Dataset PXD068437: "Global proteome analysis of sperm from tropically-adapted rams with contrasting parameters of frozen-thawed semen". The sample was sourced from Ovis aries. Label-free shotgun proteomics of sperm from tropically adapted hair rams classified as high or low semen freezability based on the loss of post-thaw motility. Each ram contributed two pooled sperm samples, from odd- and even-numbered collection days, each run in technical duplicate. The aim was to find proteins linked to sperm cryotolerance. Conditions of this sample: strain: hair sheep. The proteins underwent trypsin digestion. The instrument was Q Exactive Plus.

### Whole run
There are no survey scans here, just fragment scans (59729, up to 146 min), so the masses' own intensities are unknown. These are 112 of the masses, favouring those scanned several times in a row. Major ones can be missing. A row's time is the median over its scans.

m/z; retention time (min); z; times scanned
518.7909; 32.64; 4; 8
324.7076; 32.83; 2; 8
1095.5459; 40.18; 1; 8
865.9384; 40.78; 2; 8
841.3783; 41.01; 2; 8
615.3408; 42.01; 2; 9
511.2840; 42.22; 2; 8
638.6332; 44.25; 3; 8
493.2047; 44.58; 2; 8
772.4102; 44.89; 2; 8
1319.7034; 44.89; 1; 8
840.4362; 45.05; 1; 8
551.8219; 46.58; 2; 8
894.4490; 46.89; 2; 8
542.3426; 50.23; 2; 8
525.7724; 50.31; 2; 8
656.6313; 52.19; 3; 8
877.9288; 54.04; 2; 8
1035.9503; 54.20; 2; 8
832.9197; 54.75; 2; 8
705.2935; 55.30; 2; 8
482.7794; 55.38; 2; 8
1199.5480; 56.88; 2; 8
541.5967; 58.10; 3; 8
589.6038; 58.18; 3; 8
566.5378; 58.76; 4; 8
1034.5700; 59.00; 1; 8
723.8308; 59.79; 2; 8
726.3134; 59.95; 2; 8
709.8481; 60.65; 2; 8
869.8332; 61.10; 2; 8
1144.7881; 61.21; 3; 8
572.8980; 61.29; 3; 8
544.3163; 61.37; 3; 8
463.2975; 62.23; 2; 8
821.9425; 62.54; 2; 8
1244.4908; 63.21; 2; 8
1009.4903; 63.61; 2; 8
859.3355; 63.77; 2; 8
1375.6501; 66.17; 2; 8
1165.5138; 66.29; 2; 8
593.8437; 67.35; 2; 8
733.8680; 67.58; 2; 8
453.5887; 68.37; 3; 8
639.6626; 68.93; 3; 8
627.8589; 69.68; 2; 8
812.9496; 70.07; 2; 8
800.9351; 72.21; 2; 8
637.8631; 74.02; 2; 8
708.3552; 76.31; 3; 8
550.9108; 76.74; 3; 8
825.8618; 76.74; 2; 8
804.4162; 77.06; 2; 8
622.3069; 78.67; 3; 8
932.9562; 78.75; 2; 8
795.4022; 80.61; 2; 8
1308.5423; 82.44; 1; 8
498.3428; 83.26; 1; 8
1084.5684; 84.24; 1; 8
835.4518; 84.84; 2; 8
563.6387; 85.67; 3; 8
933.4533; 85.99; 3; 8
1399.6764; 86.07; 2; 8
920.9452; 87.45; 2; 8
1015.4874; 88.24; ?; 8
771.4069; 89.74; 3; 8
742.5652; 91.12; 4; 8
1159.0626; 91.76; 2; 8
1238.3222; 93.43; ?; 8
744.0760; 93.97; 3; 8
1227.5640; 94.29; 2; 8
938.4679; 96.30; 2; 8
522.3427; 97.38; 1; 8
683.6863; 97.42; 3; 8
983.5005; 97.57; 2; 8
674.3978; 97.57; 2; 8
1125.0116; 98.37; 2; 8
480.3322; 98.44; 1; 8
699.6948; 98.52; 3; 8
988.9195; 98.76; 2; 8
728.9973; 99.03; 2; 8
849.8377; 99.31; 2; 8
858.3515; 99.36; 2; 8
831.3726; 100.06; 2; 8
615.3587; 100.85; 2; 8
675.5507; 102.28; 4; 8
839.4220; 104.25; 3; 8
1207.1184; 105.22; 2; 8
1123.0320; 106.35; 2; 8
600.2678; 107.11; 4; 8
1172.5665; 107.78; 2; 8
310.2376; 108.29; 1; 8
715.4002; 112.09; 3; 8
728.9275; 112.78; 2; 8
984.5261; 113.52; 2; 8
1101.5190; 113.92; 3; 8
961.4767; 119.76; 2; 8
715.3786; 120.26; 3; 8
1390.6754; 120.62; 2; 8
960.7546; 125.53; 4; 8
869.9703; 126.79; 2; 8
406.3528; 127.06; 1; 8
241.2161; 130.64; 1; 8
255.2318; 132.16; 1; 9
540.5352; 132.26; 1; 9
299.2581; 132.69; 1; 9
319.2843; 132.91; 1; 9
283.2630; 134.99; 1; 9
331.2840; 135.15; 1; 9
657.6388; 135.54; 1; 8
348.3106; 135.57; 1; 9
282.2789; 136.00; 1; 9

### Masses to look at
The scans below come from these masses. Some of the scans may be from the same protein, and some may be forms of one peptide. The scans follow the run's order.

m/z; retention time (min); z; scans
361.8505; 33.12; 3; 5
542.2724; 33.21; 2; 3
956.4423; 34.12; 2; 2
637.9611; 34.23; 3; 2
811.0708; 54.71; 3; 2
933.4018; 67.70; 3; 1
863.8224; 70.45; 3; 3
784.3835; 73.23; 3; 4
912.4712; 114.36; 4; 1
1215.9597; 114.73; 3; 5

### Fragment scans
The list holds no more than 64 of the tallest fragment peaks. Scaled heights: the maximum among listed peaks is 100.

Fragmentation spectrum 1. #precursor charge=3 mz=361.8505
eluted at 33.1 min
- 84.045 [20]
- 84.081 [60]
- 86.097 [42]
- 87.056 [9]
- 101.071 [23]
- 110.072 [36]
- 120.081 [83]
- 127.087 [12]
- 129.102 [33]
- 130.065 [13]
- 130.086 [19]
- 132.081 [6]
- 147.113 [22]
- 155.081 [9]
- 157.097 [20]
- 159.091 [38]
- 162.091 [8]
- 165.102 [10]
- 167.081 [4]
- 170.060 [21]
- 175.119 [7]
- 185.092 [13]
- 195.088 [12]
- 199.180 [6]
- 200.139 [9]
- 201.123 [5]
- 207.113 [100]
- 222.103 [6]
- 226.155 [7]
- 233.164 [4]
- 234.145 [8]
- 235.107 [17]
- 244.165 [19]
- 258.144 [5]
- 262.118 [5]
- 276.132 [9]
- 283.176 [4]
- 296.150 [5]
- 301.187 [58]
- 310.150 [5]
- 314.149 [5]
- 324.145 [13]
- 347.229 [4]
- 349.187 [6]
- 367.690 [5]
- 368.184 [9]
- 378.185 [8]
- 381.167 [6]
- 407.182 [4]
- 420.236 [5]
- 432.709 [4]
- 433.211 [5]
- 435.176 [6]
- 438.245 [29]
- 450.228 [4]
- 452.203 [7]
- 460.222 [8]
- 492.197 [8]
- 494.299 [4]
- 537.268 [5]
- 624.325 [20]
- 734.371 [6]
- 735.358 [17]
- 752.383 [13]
Candidate peptides:
* SPFEVYVDK	fairly high
From: Filamin A (FLNA, A0AC11E040)
Peak labels: 84.045 = immonium E-H2O, 84.081 = immonium K-NH3, 120.081 = immonium F, 129.102 = y1-H2O, 130.086 = y1-NH3, 147.113 = y1, 157.097 = a2, 167.081 = b2-H2O, 185.092 = b2, 314.149 = b3-H2O, 367.690 = y6-H2O++, 368.184 = y6-NH3++, 450.228 = y7++, 734.371 = y6-H2O, 735.358 = y6-NH3, 752.383 = y6

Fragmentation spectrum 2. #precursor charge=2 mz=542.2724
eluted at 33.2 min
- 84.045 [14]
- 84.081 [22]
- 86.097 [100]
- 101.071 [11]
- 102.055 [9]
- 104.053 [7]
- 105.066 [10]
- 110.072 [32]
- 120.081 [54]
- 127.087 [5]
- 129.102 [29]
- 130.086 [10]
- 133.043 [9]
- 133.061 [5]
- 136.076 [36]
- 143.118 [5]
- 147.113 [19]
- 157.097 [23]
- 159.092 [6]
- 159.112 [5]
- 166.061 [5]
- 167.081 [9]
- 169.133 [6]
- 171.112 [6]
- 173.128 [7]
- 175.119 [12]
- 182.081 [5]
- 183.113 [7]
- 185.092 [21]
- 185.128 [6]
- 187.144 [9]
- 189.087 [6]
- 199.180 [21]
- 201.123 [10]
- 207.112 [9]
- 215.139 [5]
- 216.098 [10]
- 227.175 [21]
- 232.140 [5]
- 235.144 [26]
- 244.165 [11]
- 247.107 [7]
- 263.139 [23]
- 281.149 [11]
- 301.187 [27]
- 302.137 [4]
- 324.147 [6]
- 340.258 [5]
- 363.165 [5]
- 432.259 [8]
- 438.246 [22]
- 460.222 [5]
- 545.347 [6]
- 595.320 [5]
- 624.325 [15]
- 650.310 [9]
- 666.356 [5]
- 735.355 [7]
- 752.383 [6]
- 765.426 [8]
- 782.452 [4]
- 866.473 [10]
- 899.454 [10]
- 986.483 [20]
The same neutral mass as scan 1, at another charge and at about the same time. Shared peaks include that scan's b2, y1 and y6.
Candidate peptides:
* SPFEVYVDK	fairly high
From: Filamin A (FLNA, A0AC11E040)
Peak labels: 84.045 = immonium E-H2O, 84.081 = immonium K-NH3, 102.055 = immonium E, 120.081 = immonium F, 129.102 = y1-H2O, 130.086 = y1-NH3, 136.076 = immonium Y, 147.113 = y1, 157.097 = a2, 167.081 = b2-H2O, 185.092 = b2, 735.355 = y6-NH3, 752.383 = y6, 899.454 = y7
Looks chimeric with: SQTGYISLGR (2+), giving 175.119 = y1, 216.098 = b2, 232.140 = y2, 432.259 = y4, 650.310 = b6, 765.426 = y7, 866.473 = y8

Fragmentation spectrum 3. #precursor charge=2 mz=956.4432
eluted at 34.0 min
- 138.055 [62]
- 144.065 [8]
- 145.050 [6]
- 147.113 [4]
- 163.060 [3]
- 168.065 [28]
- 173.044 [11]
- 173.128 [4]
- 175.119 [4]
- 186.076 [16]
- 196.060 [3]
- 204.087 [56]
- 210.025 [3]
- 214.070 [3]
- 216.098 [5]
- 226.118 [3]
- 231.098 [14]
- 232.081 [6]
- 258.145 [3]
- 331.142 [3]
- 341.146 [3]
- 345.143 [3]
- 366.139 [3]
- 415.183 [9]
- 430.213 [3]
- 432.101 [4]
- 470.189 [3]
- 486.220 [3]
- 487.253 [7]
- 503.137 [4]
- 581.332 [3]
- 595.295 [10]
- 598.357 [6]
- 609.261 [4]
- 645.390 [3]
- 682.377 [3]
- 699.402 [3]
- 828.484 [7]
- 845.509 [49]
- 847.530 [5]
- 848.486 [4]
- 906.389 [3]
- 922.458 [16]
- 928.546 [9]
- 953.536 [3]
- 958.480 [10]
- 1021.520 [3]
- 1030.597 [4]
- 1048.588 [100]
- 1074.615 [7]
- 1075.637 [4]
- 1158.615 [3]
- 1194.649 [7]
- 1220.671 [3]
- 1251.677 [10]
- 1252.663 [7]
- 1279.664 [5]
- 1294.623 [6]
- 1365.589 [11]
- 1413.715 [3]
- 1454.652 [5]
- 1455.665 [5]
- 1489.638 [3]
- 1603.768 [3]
Candidate peptides:
* SQELC(+57.02)GSEVPMVPEHGR	fairly high
From: Alpha-2-macroglobulin (JEQ12_014972, A0A836D4P6)
Peak labels: 175.119 = y1, 216.098 = b2, 345.143 = b3, 595.295 = y5, 922.458 = y8, 1021.520 = y9, 1294.623 = y12, 1454.652 = y13, 1455.665 = y13 M+1

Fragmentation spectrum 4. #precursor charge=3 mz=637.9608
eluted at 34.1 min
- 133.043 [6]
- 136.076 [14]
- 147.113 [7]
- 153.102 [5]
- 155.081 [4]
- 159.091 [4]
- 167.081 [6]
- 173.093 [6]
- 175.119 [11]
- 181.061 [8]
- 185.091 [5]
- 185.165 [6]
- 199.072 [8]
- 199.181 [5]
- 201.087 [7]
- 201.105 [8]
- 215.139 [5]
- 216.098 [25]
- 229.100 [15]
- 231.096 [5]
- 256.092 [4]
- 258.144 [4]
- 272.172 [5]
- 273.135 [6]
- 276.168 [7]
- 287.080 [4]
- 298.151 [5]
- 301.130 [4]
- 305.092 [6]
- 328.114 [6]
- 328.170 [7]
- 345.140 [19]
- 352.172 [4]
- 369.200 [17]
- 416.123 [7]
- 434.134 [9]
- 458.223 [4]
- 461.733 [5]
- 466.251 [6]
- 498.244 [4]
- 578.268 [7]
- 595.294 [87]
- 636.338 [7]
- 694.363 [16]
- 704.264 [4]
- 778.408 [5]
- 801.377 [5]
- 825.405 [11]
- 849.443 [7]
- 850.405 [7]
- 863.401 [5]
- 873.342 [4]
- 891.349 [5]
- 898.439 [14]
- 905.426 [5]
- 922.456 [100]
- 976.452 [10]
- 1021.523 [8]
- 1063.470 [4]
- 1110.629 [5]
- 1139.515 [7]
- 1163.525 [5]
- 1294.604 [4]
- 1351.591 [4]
The same neutral mass as scan 3, in a different charge state and at about the same time. The peaks in common include scan 3's b2, b3, y1, y5, y8 and y9.
Candidate peptides:
* SQELC(+57.02)GSEVPMVPEHGR	high
From: Alpha-2-macroglobulin (JEQ12_014972, A0A836D4P6)
Peak labels: 133.043 = immonium C(cam), 175.119 = y1, 199.072 = b2-NH3, 201.105 = internal PM-CO, 216.098 = b2, 229.100 = internal PM, 287.080 = internal C(+57.02)GS-H2O, 298.151 = y5++, 305.092 = internal C(+57.02)GS, 328.114 = b3-NH3, 328.170 = internal VPM, 345.140 = b3, 352.172 = y3-NH3, 369.200 = y3, 434.134 = internal C(+57.02)GSE, 458.223 = b4, 461.733 = y8++, 498.244 = y4, 578.268 = y5-NH3, 595.294 = y5, 694.363 = y6, 825.405 = y7, 873.342 = b8-H2O, 891.349 = b8, 905.426 = y8-NH3, 922.456 = y8, 1021.523 = y9

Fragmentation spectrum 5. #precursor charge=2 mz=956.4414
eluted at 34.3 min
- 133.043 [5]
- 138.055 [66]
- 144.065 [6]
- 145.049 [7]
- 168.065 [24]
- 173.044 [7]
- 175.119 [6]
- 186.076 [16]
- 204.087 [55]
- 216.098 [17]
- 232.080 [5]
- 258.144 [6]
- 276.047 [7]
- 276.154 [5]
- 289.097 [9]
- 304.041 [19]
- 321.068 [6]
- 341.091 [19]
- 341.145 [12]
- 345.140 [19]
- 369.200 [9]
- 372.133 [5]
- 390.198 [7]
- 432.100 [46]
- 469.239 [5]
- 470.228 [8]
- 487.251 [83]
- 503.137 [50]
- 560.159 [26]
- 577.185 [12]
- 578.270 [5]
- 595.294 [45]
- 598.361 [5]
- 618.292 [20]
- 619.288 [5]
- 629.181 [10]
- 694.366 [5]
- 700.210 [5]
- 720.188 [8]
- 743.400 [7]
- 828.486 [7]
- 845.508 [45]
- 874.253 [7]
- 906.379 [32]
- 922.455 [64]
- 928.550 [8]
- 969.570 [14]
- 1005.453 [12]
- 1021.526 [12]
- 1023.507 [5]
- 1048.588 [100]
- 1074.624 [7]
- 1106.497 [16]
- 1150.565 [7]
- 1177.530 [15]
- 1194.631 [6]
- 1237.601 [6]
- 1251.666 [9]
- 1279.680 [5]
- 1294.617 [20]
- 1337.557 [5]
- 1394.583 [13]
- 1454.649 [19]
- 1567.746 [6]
The same precursor as scan 3 and at about the same time. Recurring here: that scan's b2, b3, y1, y5, y8, y9, y12 and y13.
Candidate peptides:
* SQELC(+57.02)GSEVPMVPEHGR	high
From: Alpha-2-macroglobulin (JEQ12_014972, A0A836D4P6)
Peak labels: 133.043 = immonium C(cam), 175.119 = y1, 216.098 = b2, 345.140 = b3, 369.200 = y3, 578.270 = y5-NH3, 595.294 = y5, 694.366 = y6, 922.455 = y8, 1021.526 = y9, 1150.565 = y10, 1237.601 = y11, 1294.617 = y12, 1454.649 = y13, 1567.746 = y14

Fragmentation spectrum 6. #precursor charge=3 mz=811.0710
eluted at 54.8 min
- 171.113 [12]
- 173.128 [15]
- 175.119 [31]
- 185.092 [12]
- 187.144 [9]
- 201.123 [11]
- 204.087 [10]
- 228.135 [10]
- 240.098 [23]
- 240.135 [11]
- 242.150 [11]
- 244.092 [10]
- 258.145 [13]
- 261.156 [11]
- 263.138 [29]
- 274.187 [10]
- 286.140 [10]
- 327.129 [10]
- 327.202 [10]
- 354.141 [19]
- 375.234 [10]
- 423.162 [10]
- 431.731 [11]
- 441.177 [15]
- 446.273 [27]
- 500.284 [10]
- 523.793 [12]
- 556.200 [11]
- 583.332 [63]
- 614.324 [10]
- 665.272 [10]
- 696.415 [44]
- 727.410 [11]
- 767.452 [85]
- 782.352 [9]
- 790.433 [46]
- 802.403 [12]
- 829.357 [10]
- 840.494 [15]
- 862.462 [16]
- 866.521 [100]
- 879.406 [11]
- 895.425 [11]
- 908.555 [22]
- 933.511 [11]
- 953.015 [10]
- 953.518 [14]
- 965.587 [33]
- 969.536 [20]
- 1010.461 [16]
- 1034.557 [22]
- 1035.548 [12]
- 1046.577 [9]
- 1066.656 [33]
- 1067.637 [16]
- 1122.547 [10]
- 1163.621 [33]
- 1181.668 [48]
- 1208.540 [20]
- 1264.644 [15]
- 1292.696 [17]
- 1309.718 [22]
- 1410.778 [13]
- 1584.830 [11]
Candidate peptides:
* QQNSQGGFSSTQDTVVALHALSR	high
From: Alpha-2-macroglobulin (JEQ12_014972, A0A836D4P6)
Peak labels: 171.113 = internal VA, 173.128 = internal TV-CO, 175.119 = y1, 201.123 = internal TV, 240.098 = b2-NH3, 244.092 = internal QD, 354.141 = b3-NH3, 375.234 = y3, 441.177 = b4-NH3, 446.273 = y4, 583.332 = y5, 696.415 = y6, 767.452 = y7, 829.357 = b8-H2O, 866.521 = y8, 965.587 = y9, 1066.656 = y10, 1181.668 = y11, 1292.696 = y12-NH3, 1309.718 = y12, 1410.778 = y13, 1584.830 = y15

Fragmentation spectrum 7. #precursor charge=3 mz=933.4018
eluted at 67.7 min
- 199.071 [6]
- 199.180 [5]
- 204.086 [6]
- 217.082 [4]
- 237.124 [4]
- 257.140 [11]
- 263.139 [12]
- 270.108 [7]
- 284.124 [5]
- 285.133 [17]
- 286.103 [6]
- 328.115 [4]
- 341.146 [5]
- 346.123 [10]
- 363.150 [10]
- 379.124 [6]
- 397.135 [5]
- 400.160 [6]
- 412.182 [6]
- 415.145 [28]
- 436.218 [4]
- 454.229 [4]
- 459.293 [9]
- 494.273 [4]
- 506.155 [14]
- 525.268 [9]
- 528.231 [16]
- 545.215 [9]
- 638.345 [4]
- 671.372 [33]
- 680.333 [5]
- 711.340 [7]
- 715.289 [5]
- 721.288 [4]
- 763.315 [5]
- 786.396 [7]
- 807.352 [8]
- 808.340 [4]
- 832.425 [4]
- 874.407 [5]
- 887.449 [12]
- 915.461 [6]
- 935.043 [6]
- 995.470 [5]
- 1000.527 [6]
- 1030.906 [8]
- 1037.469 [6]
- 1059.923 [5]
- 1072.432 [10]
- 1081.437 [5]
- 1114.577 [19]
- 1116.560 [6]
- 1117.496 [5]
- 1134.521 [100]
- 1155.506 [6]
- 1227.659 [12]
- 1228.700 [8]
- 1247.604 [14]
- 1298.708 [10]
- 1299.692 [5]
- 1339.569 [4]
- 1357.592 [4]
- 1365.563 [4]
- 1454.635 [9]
Candidate peptides:
* HFDGSYSTFGEHHGNSEGNTWLTAF	medium
From: Alpha-2-macroglobulin (JEQ12_014972, A0A836D4P6), if the peptide is right
Peak labels: 237.124 = y2, 257.140 = a2, 285.133 = b2, 400.160 = b3, 1030.906 = b19++, 1037.469 = y19-H2O++, 1072.432 = b20-H2O++, 1081.437 = b20++, 1365.563 = b12

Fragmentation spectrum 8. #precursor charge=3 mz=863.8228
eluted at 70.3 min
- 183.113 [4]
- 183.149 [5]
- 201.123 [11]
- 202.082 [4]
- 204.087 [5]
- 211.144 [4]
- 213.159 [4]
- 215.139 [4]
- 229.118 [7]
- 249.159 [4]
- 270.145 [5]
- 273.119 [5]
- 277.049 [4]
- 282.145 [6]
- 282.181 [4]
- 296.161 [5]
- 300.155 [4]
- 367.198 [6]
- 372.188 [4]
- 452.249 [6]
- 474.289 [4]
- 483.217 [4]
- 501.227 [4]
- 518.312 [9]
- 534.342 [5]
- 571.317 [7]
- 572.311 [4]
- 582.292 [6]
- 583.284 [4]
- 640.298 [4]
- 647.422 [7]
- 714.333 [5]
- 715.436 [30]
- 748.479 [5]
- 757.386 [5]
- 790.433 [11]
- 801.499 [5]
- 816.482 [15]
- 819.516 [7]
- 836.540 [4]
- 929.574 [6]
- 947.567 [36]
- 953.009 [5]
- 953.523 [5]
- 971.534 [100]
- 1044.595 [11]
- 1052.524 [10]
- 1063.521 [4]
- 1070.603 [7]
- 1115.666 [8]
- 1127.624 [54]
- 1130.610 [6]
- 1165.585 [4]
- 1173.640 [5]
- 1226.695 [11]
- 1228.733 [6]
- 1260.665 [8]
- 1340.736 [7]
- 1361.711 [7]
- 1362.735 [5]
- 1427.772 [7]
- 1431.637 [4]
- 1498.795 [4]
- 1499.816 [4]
Candidate peptides:
* VLLAHLTAQPALTSEDLTPATSIVK	high
From: Alpha-2-macroglobulin (JEQ12_014972, A0A836D4P6)
Peak labels: 213.159 = b2, 215.139 = y4-NH3++, 270.145 = internal TPA, 282.181 = internal PAL, 474.289 = b9++, 534.342 = b5, 647.422 = b6, 715.436 = y7, 748.479 = b7, 801.499 = b8-H2O, 816.482 = y8, 819.516 = b8, 929.574 = y9, 947.567 = b9, 1044.595 = y10, 1115.666 = b11, 1173.640 = y11, 1228.733 = b12, 1260.665 = y12, 1361.711 = y13

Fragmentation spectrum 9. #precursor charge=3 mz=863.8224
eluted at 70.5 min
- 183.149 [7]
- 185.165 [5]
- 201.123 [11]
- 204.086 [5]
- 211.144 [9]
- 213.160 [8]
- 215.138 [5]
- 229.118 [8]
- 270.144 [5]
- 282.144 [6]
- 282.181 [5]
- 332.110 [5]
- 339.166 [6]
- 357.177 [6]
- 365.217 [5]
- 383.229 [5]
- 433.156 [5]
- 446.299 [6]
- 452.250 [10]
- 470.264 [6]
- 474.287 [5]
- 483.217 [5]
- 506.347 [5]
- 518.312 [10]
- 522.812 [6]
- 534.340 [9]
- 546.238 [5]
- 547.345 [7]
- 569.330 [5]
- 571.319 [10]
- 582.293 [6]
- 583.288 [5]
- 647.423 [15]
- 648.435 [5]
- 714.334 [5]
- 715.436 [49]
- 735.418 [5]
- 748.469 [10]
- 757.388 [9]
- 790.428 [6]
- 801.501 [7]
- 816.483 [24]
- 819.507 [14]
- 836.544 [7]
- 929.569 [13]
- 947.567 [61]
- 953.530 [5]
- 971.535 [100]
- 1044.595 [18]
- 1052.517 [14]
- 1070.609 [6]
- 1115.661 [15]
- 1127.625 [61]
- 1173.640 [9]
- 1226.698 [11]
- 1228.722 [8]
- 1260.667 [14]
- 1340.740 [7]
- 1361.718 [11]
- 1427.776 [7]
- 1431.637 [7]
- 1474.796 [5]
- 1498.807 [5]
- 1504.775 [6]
The same precursor as scan 8 and at about the same time. Recurring here: that scan's b11, y7, y8, y9, y10, y11, y12 and y13.
Candidate peptides:
* VLLAHLTAQPALTSEDLTPATSIVK	high
From: Alpha-2-macroglobulin (JEQ12_014972, A0A836D4P6)
Peak labels: 185.165 = a2, 201.123 = internal SI, 213.160 = b2, 215.138 = y4-NH3++, 229.118 = internal DL, 270.144 = internal TPA, 282.181 = internal PAL, 332.110 = internal SED, 357.177 = internal PATS, 383.229 = internal PALT, 433.156 = internal TSED, 446.299 = y4, 470.264 = internal PALTS, 474.287 = b9++, 506.347 = a5, 522.812 = b10++, 534.340 = b5, 547.345 = y5, 569.330 = internal PATSIV, 647.423 = b6, 715.436 = y7, 748.469 = b7, 801.501 = b8-H2O, 816.483 = y8, 819.507 = b8, 929.569 = y9, 947.567 = b9, 1044.595 = y10, 1115.661 = b11, 1173.640 = y11, 1260.667 = y12, 1361.718 = y13, 1474.796 = y14

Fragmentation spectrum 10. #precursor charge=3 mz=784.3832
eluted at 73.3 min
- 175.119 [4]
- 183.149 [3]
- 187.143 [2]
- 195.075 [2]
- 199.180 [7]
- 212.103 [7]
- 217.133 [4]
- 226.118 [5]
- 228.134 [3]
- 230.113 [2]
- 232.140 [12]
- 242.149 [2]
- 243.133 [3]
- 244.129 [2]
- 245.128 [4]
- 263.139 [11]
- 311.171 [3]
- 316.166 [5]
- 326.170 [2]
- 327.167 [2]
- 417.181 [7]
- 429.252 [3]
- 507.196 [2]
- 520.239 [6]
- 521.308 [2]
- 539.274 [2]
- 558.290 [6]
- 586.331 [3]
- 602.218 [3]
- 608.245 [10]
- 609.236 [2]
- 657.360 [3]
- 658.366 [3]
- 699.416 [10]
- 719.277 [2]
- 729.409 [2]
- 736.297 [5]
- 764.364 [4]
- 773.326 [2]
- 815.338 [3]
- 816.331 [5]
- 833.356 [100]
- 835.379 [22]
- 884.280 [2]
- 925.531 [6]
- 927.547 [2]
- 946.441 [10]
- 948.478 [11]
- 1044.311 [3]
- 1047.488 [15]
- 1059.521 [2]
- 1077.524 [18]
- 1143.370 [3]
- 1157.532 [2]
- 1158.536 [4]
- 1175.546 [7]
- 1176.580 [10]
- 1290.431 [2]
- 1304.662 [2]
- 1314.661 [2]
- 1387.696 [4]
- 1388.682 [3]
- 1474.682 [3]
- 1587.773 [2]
Candidate peptides:
* KDEFPFALEVQTLPQTC(+57.02)DGR	high
From: Alpha-2-macroglobulin (JEQ12_014972, A0A836D4P6)
Peak labels: 175.119 = y1, 212.103 = internal QT-H2O, 217.133 = internal FP-CO, 226.118 = b2-H2O, 228.134 = internal VQ, 230.113 = internal QT, 232.140 = y2, 243.133 = internal LE, 244.129 = b2, 245.128 = internal FP, 316.166 = internal PFA, 327.167 = internal PQT, 417.181 = y7++, 429.252 = internal PFAL, 507.196 = y4, 520.239 = b4, 558.290 = internal PFALE, 608.245 = y5, 657.360 = internal PFALEV, 719.277 = y6-NH3, 736.297 = y6, 764.364 = b6, 815.338 = y7-H2O, 816.331 = y7-NH3, 833.356 = y7, 946.441 = y8, 948.478 = b8, 1047.488 = y9, 1059.521 = b9-H2O, 1077.524 = b9, 1157.532 = y10-H2O, 1175.546 = y10, 1304.662 = b11, 1387.696 = b12-H2O, 1388.682 = b12-NH3, 1587.773 = y14

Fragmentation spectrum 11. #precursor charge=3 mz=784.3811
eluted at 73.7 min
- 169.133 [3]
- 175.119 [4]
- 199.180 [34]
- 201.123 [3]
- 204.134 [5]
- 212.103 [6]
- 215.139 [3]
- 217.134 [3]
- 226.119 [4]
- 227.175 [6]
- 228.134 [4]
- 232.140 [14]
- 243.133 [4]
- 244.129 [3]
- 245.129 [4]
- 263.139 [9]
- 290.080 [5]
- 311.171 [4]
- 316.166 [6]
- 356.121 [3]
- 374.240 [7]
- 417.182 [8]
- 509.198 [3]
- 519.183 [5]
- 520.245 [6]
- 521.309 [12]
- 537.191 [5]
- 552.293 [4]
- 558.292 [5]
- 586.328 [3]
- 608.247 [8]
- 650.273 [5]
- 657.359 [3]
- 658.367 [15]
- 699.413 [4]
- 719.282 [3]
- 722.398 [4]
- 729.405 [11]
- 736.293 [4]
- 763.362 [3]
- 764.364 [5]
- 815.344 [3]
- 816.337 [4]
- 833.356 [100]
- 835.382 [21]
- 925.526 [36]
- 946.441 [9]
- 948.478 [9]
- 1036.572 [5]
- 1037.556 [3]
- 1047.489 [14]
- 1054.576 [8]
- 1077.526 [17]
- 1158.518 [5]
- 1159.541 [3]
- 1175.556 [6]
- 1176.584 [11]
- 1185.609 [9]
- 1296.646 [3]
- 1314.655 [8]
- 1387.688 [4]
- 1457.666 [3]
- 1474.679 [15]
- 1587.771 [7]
The same precursor as scan 10 and at about the same time. The peaks in common include scan 10's y5, y6, y7, y7++, y8, y9, y10 and y14.
Candidate peptides:
* KDEFPFALEVQTLPQTC(+57.02)DGR	high
From: Alpha-2-macroglobulin (JEQ12_014972, A0A836D4P6)
Peak labels: 175.119 = y1, 215.139 = internal TL, 217.134 = internal FP-CO, 226.119 = b2-H2O, 228.134 = internal VQ, 232.140 = y2, 243.133 = internal LE, 244.129 = b2, 245.129 = internal FP, 316.166 = internal PFA, 417.182 = y7++, 520.245 = b4, 558.292 = internal PFALE, 608.247 = y5, 657.359 = internal PFALEV, 719.282 = y6-NH3, 736.293 = y6, 764.364 = b6, 815.344 = y7-H2O, 816.337 = y7-NH3, 833.356 = y7, 946.441 = y8, 948.478 = b8, 1047.489 = y9, 1077.526 = b9, 1158.518 = y10-NH3, 1175.556 = y10, 1176.584 = b10, 1387.688 = b12-H2O, 1587.771 = y14
Looks chimeric with: IIDGGSGYLC(+57.02)EMEPVAHFGLGK (3+), giving 204.134 = y2, 227.175 = b2, 374.240 = y4, 521.309 = y5, 658.367 = y6, 729.405 = y7, 763.362 = b8, 925.526 = y9, 1185.609 = y11, 1314.655 = y12, 1474.679 = y13

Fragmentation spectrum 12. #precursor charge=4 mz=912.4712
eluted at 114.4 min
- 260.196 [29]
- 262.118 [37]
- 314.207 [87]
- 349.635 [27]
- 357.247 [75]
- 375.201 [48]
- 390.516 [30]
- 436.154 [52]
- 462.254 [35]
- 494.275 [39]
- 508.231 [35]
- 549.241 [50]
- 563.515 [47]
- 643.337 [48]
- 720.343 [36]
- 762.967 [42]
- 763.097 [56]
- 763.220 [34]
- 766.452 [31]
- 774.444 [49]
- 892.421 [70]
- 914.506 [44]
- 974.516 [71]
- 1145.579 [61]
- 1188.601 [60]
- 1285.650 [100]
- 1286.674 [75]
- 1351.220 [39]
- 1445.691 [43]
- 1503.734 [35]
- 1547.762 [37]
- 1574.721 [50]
Candidate peptides:
* SLLVEPEGLEKEEIFNFLLC(+57.02)PSGAEASESLPLK at M+1	low
From: Alpha-2-macroglobulin (JEQ12_014972, A0A836D4P6), if the peptide is right
Peak labels: 260.196 = y2, 314.207 = b3, 357.247 = y3, 375.201 = internal IFN, 643.337 = y13++, 1188.601 = y12, 1285.650 = y13, 1445.691 = y14

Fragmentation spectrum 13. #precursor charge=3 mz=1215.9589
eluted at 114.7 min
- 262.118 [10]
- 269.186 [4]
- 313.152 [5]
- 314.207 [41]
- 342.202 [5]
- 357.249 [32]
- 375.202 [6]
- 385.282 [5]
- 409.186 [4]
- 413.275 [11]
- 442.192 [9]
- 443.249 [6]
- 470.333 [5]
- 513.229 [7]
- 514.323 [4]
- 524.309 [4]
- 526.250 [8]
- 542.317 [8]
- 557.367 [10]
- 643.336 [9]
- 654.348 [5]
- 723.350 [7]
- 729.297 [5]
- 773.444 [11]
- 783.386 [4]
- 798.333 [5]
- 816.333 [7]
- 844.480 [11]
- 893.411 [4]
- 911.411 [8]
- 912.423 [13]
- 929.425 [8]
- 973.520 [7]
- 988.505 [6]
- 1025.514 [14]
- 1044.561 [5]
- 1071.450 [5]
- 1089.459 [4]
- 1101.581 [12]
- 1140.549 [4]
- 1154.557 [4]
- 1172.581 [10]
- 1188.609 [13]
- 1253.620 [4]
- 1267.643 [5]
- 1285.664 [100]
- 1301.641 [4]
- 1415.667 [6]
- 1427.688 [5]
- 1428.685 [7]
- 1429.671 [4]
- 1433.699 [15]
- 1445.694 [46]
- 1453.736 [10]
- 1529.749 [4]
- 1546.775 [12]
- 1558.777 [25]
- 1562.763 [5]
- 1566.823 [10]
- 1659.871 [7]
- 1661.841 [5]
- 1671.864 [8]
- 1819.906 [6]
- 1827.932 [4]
Candidate peptides:
* SLLVEPEGLEKEEIFNFLLC(+57.02)PSGAEASESLPLK	high
From: Alpha-2-macroglobulin (JEQ12_014972, A0A836D4P6)
Peak labels: 262.118 = internal FN, 313.152 = internal PSGA, 314.207 = b3, 342.202 = internal LVE, 357.249 = y3, 375.202 = internal IFN, 385.282 = a4, 409.186 = internal FNF, 413.275 = b4, 442.192 = internal PSGAE, 470.333 = y4, 513.229 = internal PSGAEA, 514.323 = a5, 524.309 = b5-H2O, 526.250 = internal PEGLE, 542.317 = b5, 557.367 = y5, 643.336 = y13++, 654.348 = internal PEGLEK, 723.350 = y14++, 773.444 = y7, 844.480 = y8, 973.520 = y9, 1044.561 = y10, 1101.581 = y11, 1172.581 = b20-NH3++, 1188.609 = y12, 1267.643 = y13-H2O, 1285.664 = y13, 1427.688 = y14-H2O, 1428.685 = y14-H2O M+1, 1445.694 = y14, 1453.736 = b13, 1558.777 = y15, 1566.823 = b14, 1671.864 = y16, 1827.932 = b16

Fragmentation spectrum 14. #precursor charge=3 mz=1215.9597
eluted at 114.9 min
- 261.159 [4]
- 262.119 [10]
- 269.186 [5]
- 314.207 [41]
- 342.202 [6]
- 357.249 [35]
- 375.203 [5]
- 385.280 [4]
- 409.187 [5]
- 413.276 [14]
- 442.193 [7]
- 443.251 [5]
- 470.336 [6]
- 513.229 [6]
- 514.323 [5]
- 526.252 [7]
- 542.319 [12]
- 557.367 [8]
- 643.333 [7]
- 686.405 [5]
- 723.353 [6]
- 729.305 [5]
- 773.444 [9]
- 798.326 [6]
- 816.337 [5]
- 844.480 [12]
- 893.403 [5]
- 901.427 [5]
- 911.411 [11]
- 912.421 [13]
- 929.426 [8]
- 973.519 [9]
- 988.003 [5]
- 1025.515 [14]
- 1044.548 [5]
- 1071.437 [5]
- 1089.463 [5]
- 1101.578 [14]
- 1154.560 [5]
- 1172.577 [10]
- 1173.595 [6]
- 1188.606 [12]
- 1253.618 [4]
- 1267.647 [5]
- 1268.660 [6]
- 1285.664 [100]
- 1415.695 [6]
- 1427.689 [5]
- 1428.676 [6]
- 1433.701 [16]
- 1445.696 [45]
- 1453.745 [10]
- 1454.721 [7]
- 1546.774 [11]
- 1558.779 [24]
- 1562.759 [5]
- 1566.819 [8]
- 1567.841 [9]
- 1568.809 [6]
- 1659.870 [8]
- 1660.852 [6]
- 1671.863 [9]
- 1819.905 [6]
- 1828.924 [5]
Same precursor as scan 13 and at about the same time. Recurring here: that scan's y11, y12, y13, y13++, y14, y14++, y15 and y16.
Candidate peptides:
* SLLVEPEGLEKEEIFNFLLC(+57.02)PSGAEASESLPLK	high
From: Alpha-2-macroglobulin (JEQ12_014972, A0A836D4P6)
Peak labels: 261.159 = internal IF, 262.119 = internal FN, 314.207 = b3, 342.202 = internal LVE, 357.249 = y3, 375.203 = internal IFN, 385.280 = a4, 409.187 = internal FNF, 413.276 = b4, 442.193 = internal PSGAE, 470.336 = y4, 513.229 = internal PSGAEA, 514.323 = a5, 526.252 = internal PEGLE, 542.319 = b5, 557.367 = y5, 643.333 = y13++, 686.405 = y6, 723.353 = y14++, 773.444 = y7, 844.480 = y8, 973.519 = y9, 988.003 = b17++, 1044.548 = y10, 1101.578 = y11, 1172.577 = b20-NH3++, 1188.606 = y12, 1267.647 = y13-H2O, 1268.660 = y13-H2O M+1, 1285.664 = y13, 1427.689 = y14-H2O, 1428.676 = y14-NH3, 1445.696 = y14, 1453.745 = b13, 1558.779 = y15, 1566.819 = b14, 1671.863 = y16

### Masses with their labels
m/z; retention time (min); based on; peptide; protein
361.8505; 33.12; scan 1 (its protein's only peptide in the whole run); SPFEVYVDK; FLNA (rests on one peptide)
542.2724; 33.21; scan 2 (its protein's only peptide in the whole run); SPFEVYVDK; FLNA (rests on one peptide)
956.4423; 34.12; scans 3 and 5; SQELC(+57.02)GSEVPMVPEHGR; Alpha-2-macroglobulin (A0A836D4P6)
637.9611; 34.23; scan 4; SQELC(+57.02)GSEVPMVPEHGR; Alpha-2-macroglobulin (A0A836D4P6)
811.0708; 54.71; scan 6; QQNSQGGFSSTQDTVVALHALSR; Alpha-2-macroglobulin (A0A836D4P6)
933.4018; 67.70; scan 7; HFDGSYSTFGEHHGNSEGNTWLTAF (uncertain); Alpha-2-macroglobulin (A0A836D4P6), if the peptide is right
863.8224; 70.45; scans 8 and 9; VLLAHLTAQPALTSEDLTPATSIVK; Alpha-2-macroglobulin (A0A836D4P6)
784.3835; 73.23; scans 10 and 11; KDEFPFALEVQTLPQTC(+57.02)DGR; Alpha-2-macroglobulin (A0A836D4P6)
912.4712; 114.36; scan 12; SLLVEPEGLEKEEIFNFLLC(+57.02)PSGAEASESLPLK at M+1 (uncertain); Alpha-2-macroglobulin (A0A836D4P6), if the peptide is right
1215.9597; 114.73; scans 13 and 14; SLLVEPEGLEKEEIFNFLLC(+57.02)PSGAEASESLPLK; Alpha-2-macroglobulin (A0A836D4P6)

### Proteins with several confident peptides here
- Scans 3, 4, 5, 6, 8, 9, 10, 11, 13 and 14: 5 peptides of Alpha-2-macroglobulin (JEQ12_014972, A0A836D4P6). These scans cover residues 887-903, 910-942, 1220-1244, 1249-1271 and 1344-1363 of its 1693 residues. Scans 7 and 12 may belong here too.